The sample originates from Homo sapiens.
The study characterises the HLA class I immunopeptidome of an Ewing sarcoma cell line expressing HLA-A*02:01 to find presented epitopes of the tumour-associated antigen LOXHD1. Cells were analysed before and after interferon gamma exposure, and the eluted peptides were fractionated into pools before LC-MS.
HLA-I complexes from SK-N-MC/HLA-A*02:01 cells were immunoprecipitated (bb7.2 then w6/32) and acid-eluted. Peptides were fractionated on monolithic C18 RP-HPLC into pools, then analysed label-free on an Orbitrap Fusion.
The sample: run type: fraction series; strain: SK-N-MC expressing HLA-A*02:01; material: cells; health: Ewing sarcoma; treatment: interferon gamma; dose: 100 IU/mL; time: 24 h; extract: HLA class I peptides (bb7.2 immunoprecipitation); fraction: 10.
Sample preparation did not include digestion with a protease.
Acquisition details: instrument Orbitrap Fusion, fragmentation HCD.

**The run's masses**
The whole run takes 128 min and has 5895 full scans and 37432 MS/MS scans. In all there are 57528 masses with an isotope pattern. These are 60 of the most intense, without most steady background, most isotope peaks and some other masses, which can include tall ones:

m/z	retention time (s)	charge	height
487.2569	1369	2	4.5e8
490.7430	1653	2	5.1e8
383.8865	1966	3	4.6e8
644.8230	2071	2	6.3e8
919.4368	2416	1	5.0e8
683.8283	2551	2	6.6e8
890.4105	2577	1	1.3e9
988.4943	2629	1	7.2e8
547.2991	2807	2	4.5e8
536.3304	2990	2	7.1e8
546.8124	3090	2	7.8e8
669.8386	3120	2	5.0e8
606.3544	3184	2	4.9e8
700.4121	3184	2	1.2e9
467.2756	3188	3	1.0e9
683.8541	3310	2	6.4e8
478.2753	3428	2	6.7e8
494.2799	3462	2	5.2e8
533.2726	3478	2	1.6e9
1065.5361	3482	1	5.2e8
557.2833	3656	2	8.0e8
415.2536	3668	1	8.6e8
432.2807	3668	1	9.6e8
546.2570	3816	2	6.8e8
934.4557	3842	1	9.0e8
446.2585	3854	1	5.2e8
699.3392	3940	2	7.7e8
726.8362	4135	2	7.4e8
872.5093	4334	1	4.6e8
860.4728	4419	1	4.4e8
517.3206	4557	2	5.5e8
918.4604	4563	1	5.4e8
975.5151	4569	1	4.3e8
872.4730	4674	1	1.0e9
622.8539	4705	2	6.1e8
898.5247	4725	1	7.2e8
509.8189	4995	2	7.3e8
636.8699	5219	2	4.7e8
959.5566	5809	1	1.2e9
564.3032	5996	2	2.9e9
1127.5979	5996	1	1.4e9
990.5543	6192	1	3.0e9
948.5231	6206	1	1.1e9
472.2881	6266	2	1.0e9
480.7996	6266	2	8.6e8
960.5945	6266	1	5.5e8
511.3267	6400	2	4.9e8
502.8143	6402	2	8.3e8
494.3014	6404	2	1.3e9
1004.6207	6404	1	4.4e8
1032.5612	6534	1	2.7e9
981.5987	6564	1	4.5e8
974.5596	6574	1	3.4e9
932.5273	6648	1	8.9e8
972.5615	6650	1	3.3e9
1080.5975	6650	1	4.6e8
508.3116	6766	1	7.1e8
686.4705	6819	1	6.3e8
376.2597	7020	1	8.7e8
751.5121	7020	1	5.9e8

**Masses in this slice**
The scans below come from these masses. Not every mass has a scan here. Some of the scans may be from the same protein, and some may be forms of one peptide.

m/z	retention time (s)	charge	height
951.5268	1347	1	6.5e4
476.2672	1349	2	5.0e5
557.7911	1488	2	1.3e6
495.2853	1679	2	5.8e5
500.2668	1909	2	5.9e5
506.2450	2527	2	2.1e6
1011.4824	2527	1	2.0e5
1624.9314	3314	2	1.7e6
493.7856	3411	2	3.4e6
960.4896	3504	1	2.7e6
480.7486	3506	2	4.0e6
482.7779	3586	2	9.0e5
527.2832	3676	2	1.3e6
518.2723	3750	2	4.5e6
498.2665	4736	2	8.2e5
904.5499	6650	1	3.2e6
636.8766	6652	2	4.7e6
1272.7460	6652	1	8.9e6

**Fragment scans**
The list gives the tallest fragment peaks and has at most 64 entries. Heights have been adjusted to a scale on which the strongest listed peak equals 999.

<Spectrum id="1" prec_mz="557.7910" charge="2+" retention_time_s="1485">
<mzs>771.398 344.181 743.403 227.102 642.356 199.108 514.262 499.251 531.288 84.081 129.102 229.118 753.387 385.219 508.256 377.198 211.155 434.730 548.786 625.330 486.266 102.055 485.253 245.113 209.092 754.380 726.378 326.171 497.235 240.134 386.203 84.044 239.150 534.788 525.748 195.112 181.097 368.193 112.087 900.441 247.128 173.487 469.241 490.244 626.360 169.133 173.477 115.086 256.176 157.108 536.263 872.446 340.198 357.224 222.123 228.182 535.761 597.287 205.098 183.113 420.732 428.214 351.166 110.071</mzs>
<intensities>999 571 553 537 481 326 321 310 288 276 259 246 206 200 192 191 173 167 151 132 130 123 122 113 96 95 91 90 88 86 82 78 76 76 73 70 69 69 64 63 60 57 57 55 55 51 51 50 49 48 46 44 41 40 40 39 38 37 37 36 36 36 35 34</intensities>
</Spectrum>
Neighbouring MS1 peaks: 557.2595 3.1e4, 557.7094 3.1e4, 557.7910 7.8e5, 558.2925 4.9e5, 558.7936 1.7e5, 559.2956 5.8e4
Peptide: RVEEKEPEV
How sure: near certain, 99%
Other possibilities: none
Protein: ADP-ribosylation factor GTPase-activating protein 2 (ARFGAP2, Q8N6H7)
Peak labels: b6 at 771.398; y3 at 344.181; a6 at 743.403; internal-EP at 227.102; b5 at 642.356; internal-EP-28 at 199.108; b4 at 514.262; b8^2 at 499.251; imm. K-17 at 84.081; y2-18 at 229.118; b6-18 at 753.387; b3 at 385.219; b6-18^2 at 377.198; b7^2 at 434.730; parent-18^2 at 548.786; b5-17 at 625.330; a4 at 486.266; imm. E at 102.055; internal-EP-18 at 209.092; y3-18 at 326.171; b4-17 at 497.235; b6^2 at 386.203; imm. E-18 at 84.044; b2-17 at 239.150; b3-17 at 368.193; imm. R-17 at 112.087; y2 at 247.128; b8-18^2 at 490.244; b2 at 256.176; a3 at 357.224; a2 at 228.182

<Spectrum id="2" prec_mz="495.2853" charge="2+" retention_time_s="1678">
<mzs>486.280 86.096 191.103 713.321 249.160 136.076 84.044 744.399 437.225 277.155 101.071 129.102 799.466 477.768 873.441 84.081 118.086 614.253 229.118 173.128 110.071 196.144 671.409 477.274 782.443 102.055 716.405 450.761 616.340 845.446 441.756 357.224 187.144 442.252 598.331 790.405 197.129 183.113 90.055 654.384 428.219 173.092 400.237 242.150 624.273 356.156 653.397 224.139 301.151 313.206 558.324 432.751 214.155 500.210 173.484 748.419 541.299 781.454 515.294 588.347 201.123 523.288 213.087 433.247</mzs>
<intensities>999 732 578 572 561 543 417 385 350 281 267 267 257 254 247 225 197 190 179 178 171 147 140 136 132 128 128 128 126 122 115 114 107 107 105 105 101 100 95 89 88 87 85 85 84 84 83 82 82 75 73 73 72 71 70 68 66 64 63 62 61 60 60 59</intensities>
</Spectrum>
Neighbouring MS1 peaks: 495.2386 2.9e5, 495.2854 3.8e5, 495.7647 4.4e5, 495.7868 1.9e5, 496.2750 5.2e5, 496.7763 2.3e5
Peptide: QLKSTIQTA
How sure: near certain, 98%
Other possibilities: none
Protein: 6-phosphofructo-2-kinase/fructose-2,6-bisphosphatase 3 (PFKFB3, Q16875)
Peak labels: parent-18^2 at 486.280; imm. L/I at 86.096; y2 at 191.103; imm. Q-17 at 84.044; a1 at 101.071; b7 at 799.466; imm. K-17 at 84.081; b6 at 671.409; b7-17 at 782.443; b8^2 at 450.761; b8-18^2 at 441.756; b8-17^2 at 442.252; y1 at 90.055; b6-17 at 654.384; y2-18 at 173.092; b7^2 at 400.237; b2 at 242.150; b6-18 at 653.397; b2-18 at 224.139; y3-18 at 301.151; b5 at 558.324; a2 at 214.155; y7 at 748.419; b5-17 at 541.299; b7-18 at 781.454
Another precursor seems to contribute: YIVNGSHEA, charge 2, m/z 495.24; its peaks: b2 at 277.155; y3 at 356.156; y5 at 500.210; y6 at 614.253; y7 at 713.321

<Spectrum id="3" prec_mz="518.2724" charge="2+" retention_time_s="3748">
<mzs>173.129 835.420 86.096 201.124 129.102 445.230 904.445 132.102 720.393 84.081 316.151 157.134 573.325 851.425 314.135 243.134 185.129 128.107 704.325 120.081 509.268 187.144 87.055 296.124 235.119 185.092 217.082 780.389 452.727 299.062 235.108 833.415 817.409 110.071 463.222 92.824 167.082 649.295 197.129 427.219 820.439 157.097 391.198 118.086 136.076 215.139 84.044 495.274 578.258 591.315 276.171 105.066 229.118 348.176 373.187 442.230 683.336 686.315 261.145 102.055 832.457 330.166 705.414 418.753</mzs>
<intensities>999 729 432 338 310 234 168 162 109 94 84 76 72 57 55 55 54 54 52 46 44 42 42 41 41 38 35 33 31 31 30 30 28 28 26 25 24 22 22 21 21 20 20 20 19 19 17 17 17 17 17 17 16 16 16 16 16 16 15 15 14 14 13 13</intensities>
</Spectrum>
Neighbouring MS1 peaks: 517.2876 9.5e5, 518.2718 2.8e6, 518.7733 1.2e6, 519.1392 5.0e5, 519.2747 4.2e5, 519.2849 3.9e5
Peptide: SIDFKPSEI
How sure: near certain, 99%
Other possibilities: none
Protein: Proteasome subunit alpha type-6 (PSMA6, P60900)
Peak labels: a2 at 173.129; y7 at 835.420; imm. L/I at 86.096; b2 at 201.124; y4 at 445.230; b8 at 904.445; y1 at 132.102; y6 at 720.393; imm. K-17 at 84.081; b3 at 316.151; y5 at 573.325; internal-PSE at 314.135; y2-18 at 243.134; imm. F at 120.081; parent-18^2 at 509.268; internal-PSE-18 at 296.124; internal-PS at 185.092; internal-SE at 217.082; b8^2 at 452.727; y7-18 at 817.409; b4 at 463.222; internal-PS-18 at 167.082; y4-18 at 427.219; internal-PS-28 at 157.097; internal-DFK at 391.198; imm. E-18 at 84.044; b5 at 591.315; internal-FK at 276.171; internal-ID at 229.118; y3 at 348.176; internal-KPSE at 442.230; y2 at 261.145; imm. E at 102.055; y3-18 at 330.166

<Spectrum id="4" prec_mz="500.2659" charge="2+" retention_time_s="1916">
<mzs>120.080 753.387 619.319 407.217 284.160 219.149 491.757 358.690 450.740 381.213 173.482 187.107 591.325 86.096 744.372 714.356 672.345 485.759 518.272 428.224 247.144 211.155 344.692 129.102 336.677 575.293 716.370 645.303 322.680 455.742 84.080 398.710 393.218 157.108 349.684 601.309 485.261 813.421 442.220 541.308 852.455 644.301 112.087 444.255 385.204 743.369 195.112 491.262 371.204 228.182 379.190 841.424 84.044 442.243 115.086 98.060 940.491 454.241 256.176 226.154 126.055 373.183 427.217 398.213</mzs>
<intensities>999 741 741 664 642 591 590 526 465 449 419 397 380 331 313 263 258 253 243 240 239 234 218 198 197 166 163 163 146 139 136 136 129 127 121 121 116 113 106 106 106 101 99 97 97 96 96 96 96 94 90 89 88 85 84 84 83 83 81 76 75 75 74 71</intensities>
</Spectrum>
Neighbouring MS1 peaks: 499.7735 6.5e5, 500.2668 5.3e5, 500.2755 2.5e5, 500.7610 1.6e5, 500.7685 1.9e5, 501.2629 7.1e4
Peptide: FVDRTPPPA
How sure: near certain, 99%
Other possibilities: none
Protein: Tight junction-associated protein 1 (TJAP1, Q5JTD0)
Peak labels: imm. F at 120.080; y7 at 753.387; b5 at 619.319; b7^2 at 407.217; y3 at 284.160; a2 at 219.149; parent-17^2 at 491.757; b6^2 at 358.690; y4 at 381.213; y2 at 187.107; a5 at 591.325; b4 at 518.272; b2 at 247.144; b6 at 716.370; b8^2 at 455.742; b6-18^2 at 349.684; b5-18 at 601.309; b7 at 813.421; y8 at 852.455; imm. R-17 at 112.087; internal-PP at 195.112; parent-18^2 at 491.262; internal-VDR at 371.204; internal-DRT at 373.183; b7-18^2 at 398.213

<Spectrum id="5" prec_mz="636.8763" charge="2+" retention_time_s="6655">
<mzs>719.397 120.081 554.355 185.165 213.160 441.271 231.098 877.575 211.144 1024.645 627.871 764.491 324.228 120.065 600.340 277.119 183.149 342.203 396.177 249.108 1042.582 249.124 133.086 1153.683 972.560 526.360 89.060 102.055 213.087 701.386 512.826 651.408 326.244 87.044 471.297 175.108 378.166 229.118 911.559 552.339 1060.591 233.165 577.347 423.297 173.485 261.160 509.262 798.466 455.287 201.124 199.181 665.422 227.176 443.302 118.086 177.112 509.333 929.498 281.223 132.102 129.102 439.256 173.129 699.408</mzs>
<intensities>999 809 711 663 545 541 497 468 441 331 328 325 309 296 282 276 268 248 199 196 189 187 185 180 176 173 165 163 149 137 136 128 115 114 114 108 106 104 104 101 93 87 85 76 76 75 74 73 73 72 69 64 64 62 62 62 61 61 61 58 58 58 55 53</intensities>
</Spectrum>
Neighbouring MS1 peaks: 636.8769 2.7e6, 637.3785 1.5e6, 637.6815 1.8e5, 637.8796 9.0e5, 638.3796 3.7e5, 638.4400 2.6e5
Peptide: VILDIPLLFET
How sure: near certain, 99%
Other possibilities: none
Protein: Dephospho-CoA kinase domain-containing protein (DCAKD, Q8WVC6)
Peak labels: y6 at 719.397; imm. F at 120.081; b5 at 554.355; a2 at 185.165; b2 at 213.160; b4 at 441.271; y2-18 at 231.098; b8 at 877.575; internal-IP at 211.144; b9 at 1024.645; parent-18^2 at 627.871; b7 at 764.491; internal-IPL at 324.228; y1 at 120.065; internal-PLLFE at 600.340; internal-FE at 277.119; internal-IP-28 at 183.149; internal-ILD at 342.203; y3 at 396.177; y2 at 249.108; y9-18 at 1042.582; internal-FE-28 at 249.124; b10 at 1153.683; a5 at 526.360; y1-18 at 102.055; y6-18 at 701.386; b6 at 651.408; b3 at 326.244; internal-PLLF at 471.297; y3-18 at 378.166; internal-LD at 229.118; y9 at 1060.591; internal-LF-28 at 233.165; internal-LF at 261.160; y4 at 509.262; internal-ILDI at 455.287; internal-LD-28 at 201.124; internal-IL-28 at 199.181; internal-IL at 227.176; y8-18 at 929.498; internal-LDIP at 439.256

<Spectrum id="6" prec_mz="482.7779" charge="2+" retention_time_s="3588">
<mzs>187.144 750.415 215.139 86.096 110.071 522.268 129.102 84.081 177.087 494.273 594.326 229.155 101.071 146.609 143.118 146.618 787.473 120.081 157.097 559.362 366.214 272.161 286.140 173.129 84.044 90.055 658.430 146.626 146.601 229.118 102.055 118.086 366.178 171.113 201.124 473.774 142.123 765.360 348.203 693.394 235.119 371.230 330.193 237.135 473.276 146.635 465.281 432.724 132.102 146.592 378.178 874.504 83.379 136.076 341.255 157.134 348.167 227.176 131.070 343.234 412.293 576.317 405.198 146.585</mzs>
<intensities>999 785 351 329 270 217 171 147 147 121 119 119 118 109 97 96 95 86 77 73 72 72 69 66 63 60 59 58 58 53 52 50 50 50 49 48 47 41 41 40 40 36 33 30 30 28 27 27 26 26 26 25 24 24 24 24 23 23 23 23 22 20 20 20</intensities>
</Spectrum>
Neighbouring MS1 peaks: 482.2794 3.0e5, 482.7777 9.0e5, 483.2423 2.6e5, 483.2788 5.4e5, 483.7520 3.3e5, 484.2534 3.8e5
Peptide: TLGVEVHPL
How sure: near certain, 99%
Other possibilities: none
Protein: GTP-binding nuclear protein Ran (RAN, P62826)
Peak labels: a2 at 187.144; y7 at 750.415; b2 at 215.139; imm. L/I at 86.096; imm. H at 110.071; internal-GV-28 at 129.102; y5 at 594.326; y2 at 229.155; internal-LG-28 at 143.118; internal-GV at 157.097; y3 at 366.214; b3 at 272.161; internal-GVE at 286.140; imm. E-18 at 84.044; internal-VE at 229.118; imm. E at 102.055; internal-EVH at 366.178; internal-LG at 171.113; internal-VE-28 at 201.124; parent-18^2 at 473.774; y3-18 at 348.203; y6 at 693.394; internal-HP at 235.119; b4 at 371.230; internal-VH at 237.135; y4 at 465.281; y1 at 132.102; internal-EVH-18 at 348.167; a4 at 343.234; y5-18 at 576.317

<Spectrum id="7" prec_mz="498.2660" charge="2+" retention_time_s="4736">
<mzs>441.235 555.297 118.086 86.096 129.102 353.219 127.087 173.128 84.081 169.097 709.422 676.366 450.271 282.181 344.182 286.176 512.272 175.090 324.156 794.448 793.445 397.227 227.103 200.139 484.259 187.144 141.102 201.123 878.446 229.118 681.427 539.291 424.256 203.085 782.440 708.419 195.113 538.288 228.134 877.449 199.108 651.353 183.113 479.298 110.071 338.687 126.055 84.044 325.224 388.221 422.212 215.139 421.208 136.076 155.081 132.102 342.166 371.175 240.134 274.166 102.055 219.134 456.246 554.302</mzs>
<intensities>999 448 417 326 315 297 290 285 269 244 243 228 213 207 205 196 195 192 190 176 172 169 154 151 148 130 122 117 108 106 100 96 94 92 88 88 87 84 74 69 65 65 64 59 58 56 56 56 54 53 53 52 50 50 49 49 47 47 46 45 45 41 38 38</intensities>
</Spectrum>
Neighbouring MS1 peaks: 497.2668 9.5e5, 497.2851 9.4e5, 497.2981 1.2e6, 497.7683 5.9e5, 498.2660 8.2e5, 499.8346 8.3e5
Peptide: AMPALAPPEV
How sure: near certain, 99%
Other possibilities: none
Protein: GTP-binding nuclear protein Ran (RAN, P62826)
Peak labels: y4 at 441.235; b6 at 555.297; y1 at 118.086; imm. L/I at 86.096; internal-PALA at 353.219; internal-PALAP at 450.271; internal-PAL at 282.181; y3 at 344.182; y5 at 512.272; a2 at 175.090; internal-PPE at 324.156; y8+i at 794.448; y8 at 793.445; b5 at 484.259; b9 at 878.446; y2-18 at 229.118; b2 at 203.085; imm. E-18 at 84.044; b4 at 371.175; imm. E at 102.055

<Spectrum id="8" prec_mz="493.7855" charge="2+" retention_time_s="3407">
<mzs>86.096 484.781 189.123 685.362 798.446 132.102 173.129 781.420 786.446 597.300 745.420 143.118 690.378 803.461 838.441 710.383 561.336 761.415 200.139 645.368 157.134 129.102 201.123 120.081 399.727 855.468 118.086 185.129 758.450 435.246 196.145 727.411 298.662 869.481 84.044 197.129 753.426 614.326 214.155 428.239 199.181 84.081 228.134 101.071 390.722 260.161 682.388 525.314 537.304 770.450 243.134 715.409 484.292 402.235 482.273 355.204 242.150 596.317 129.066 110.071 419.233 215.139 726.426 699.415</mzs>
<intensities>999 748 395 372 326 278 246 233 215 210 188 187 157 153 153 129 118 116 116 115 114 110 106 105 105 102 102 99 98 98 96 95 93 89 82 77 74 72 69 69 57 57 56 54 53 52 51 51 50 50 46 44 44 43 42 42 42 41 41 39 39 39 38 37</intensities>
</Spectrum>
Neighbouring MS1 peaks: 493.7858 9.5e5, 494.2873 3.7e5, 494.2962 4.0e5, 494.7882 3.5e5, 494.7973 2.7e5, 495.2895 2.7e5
Peptide: QLTRDLAGL
How sure: near certain, 99%
Other possibilities: none
Protein: CCAAT/enhancer-binding protein delta (CEBPD, P49716)
Peak labels: imm. L/I at 86.096; parent-18^2 at 484.781; y2 at 189.123; b7 at 798.446; y1 at 132.102; b7-17 at 781.420; b5-17 at 597.300; y7 at 745.420; b8-17 at 838.441; b6-17 at 710.383; internal-LA-28 at 157.134; b7^2 at 399.727; b8 at 855.468; internal-LA at 185.129; b6 at 727.411; b5-18^2 at 298.662; imm. Q-17 at 84.044; internal-LT-18 at 197.129; b5 at 614.326; a2 at 214.155; b8^2 at 428.239; a1 at 101.071; b7-18^2 at 390.722; y3 at 260.161; a7 at 770.450; b4-17 at 482.273; b6-18^2 at 355.204; b2 at 242.150; b5-18 at 596.317; internal-AG at 129.066; b8-18^2 at 419.233; internal-LT at 215.139; a6 at 699.415

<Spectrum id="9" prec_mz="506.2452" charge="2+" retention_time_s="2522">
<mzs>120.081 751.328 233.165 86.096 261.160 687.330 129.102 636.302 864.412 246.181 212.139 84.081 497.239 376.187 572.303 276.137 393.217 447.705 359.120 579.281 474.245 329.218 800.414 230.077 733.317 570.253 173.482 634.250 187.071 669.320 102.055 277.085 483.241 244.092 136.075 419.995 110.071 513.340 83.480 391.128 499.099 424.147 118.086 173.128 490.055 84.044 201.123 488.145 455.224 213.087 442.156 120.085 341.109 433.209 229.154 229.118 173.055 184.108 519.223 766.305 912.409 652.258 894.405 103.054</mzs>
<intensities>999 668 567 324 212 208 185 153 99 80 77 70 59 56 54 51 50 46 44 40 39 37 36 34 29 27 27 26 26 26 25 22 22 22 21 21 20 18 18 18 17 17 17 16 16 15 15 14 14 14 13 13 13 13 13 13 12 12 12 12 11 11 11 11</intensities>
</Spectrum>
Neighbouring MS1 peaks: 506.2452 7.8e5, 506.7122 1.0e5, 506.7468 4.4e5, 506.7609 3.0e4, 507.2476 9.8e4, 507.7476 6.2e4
Peptide: FLDGGEM[Oxidation]KV
How sure: near certain, 99%
Other possibilities: none
Protein: Dual specificity tyrosine-phosphorylation-regulated kinase 3 (DYRK3, O43781)
Peak labels: imm. F at 120.081; y7 at 751.328; a2 at 233.165; imm. L/I at 86.096; b2 at 261.160; y7-64 at 687.330; y6 at 636.302; y8 at 864.412; y2 at 246.181; imm. K-17 at 84.081; parent-18^2 at 497.239; b3 at 376.187; y6-64 at 572.303; internal-M[Oxidation]K at 276.137; y3 at 393.217; b8^2 at 447.705; internal-DGGE at 359.120; y5 at 579.281; parent-64^2 at 474.245; y3-64 at 329.218; y8-64 at 800.414; internal-DGG at 230.077; y7-18 at 733.317; internal-GE at 187.071; imm. E at 102.055; internal-EM[Oxidation] at 277.085; internal-GGE at 244.092; internal-GGEM[Oxidation] at 391.128; y1 at 118.086; imm. E-18 at 84.044; internal-LD-28 at 201.123; b4 at 433.209; y2-17 at 229.154; internal-LD at 229.118; internal-DG at 173.055; b7 at 766.305; b8 at 894.405

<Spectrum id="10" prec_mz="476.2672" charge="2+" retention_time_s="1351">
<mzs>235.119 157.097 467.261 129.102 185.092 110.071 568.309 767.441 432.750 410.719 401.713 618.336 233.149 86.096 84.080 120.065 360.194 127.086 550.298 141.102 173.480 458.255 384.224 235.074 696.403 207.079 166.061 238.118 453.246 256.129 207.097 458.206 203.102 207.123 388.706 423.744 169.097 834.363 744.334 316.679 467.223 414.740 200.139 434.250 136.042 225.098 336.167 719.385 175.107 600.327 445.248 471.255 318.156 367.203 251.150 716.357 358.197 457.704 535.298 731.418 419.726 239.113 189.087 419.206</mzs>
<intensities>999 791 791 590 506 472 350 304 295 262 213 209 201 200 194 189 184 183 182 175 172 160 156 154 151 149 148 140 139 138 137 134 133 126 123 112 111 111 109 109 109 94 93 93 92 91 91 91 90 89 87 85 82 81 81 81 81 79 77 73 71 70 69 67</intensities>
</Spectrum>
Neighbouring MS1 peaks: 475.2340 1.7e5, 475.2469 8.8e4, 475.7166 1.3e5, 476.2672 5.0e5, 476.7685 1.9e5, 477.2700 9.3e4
Peptide: SPAKPHTTL
How sure: near certain, 99%
Other possibilities: none
Protein: Partner and localizer of BRCA2 (PALB2, Q86YC2)
Peak labels: internal-PH at 235.119; a2 at 157.097; parent-18^2 at 467.261; b2 at 185.092; imm. H at 110.071; y5 at 568.309; y7 at 767.441; y8^2 at 432.750; b8^2 at 410.719; b8-18^2 at 401.713; b6 at 618.336; y2 at 233.149; imm. L/I at 86.096; imm. K-17 at 84.080; b7^2 at 360.194; y5-18 at 550.298; internal-PA-28 at 141.102; b4 at 384.224; y6 at 696.403; b3-18 at 238.118; y4-18 at 453.246; b3 at 256.129; internal-TT at 203.102; internal-PH-28 at 207.123; y8-18^2 at 423.744; internal-PA at 169.097; internal-AK at 200.139; internal-AKPH at 434.250; internal-PHT at 336.167; b7 at 719.385; internal-TT-28 at 175.107; b6-18 at 600.327; y4 at 471.255; internal-PHT-18 at 318.156; internal-HT at 239.113

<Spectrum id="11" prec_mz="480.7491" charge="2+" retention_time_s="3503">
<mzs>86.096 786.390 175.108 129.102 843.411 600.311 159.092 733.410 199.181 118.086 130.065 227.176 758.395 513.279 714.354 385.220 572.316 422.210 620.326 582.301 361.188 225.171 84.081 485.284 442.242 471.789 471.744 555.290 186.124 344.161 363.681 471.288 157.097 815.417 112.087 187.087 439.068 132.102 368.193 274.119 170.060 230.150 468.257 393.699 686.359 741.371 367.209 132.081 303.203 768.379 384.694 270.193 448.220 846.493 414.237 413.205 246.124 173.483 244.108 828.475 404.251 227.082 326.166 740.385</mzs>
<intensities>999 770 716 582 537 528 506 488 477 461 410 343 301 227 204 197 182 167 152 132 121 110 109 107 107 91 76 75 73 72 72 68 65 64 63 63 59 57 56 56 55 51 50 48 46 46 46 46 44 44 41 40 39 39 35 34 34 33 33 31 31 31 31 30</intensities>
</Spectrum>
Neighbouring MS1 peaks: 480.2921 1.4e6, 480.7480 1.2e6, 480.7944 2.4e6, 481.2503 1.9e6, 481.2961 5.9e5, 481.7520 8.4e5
Peptide: RLDGASWGV
How sure: near certain, 99%
Other possibilities: none
Protein: Beta-3 adrenergic receptor (ADRB3, P13945)
Peak labels: imm. L/I at 86.096; b7 at 786.390; y2 at 175.108; b8 at 843.411; b6 at 600.311; imm. W at 159.092; y1 at 118.086; a7 at 758.395; b5 at 513.279; b3 at 385.220; a6 at 572.316; b8^2 at 422.210; b6-18 at 582.301; y3 at 361.188; a5 at 485.284; b4 at 442.242; parent-18^2 at 471.744; y2-18 at 157.097; a8 at 815.417; imm. R-17 at 112.087; b3-17 at 368.193; internal-SW at 274.119; b7^2 at 393.699; b3-18 at 367.209; b7-18 at 768.379; b7-18^2 at 384.694; b2 at 270.193; y4 at 448.220; b8-18^2 at 413.205; internal-SW-28 at 246.124; internal-WG at 244.108

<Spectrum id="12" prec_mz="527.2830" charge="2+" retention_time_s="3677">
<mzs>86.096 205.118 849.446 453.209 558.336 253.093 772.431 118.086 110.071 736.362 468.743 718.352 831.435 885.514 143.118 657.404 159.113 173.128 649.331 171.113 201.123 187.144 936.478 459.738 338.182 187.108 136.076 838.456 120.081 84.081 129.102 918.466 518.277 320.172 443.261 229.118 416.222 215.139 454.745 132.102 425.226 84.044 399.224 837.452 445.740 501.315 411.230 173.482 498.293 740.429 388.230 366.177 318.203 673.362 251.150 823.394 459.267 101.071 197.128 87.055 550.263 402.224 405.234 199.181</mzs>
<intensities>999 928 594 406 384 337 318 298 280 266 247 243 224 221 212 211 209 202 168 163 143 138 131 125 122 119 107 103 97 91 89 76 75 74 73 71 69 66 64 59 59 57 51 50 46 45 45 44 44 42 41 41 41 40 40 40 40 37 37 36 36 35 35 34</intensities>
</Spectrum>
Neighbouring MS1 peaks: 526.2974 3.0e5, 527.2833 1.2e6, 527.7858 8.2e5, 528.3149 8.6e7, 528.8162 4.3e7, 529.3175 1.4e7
Peptide: SLHDPVSISV
How sure: near certain, 99%
Other possibilities: none
Protein: ATP-dependent DNA helicase DDX31 (DDX31, Q9H8H2)
Peak labels: imm. L/I at 86.096; y2 at 205.118; b8 at 849.446; b4 at 453.209; internal-HD at 253.093; y1 at 118.086; imm. H at 110.071; b7 at 736.362; b9^2 at 468.743; b7-18 at 718.352; b8-18 at 831.435; a2 at 173.128; b6 at 649.331; b2 at 201.123; b9 at 936.478; b9-18^2 at 459.738; b3 at 338.182; y2-18 at 187.108; b9-18 at 918.466; parent-18^2 at 518.277; b3-18 at 320.172; b8-18^2 at 416.222; b8^2 at 425.226; internal-LHD at 366.177; y3 at 318.203; internal-LH at 251.150; internal-PV at 197.128; b5 at 550.263; y4 at 405.234

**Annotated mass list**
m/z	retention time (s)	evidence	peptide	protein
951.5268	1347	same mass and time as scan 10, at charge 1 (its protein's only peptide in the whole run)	SPAKPHTTL	PALB2 (rests on one peptide)
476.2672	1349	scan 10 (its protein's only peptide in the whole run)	SPAKPHTTL	PALB2 (rests on one peptide)
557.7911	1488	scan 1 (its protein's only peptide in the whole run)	RVEEKEPEV	ARFGAP2 (rests on one peptide)
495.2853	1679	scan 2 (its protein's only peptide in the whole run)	QLKSTIQTA	PFKFB3 (rests on one peptide)
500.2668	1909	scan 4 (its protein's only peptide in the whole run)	FVDRTPPPA	TJAP1 (rests on one peptide)
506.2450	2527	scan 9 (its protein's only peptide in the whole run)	FLDGGEM[Oxidation]KV	DYRK3 (rests on one peptide)
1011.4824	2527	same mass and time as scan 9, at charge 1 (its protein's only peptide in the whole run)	FLDGGEM[Oxidation]KV	DYRK3 (rests on one peptide)
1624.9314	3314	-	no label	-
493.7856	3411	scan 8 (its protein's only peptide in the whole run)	QLTRDLAGL	CEBPD (rests on one peptide)
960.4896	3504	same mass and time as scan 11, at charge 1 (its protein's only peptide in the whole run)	RLDGASWGV	ADRB3 (rests on one peptide)
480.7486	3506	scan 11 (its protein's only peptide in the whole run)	RLDGASWGV	ADRB3 (rests on one peptide)
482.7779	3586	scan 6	TLGVEVHPL	RAN
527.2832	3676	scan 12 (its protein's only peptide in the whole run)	SLHDPVSISV	DDX31 (rests on one peptide)
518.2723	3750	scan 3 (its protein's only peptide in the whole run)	SIDFKPSEI	PSMA6 (rests on one peptide)
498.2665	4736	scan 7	AMPALAPPEV	RAN
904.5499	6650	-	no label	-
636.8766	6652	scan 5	VILDIPLLFET	DCAKD
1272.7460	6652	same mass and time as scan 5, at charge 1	VILDIPLLFET	DCAKD

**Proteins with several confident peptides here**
- Scans 6 and 7: 2 peptides of GTP-binding nuclear protein Ran (RAN, P62826). These scans cover residues 42-50 and 178-187 of its 216 residues.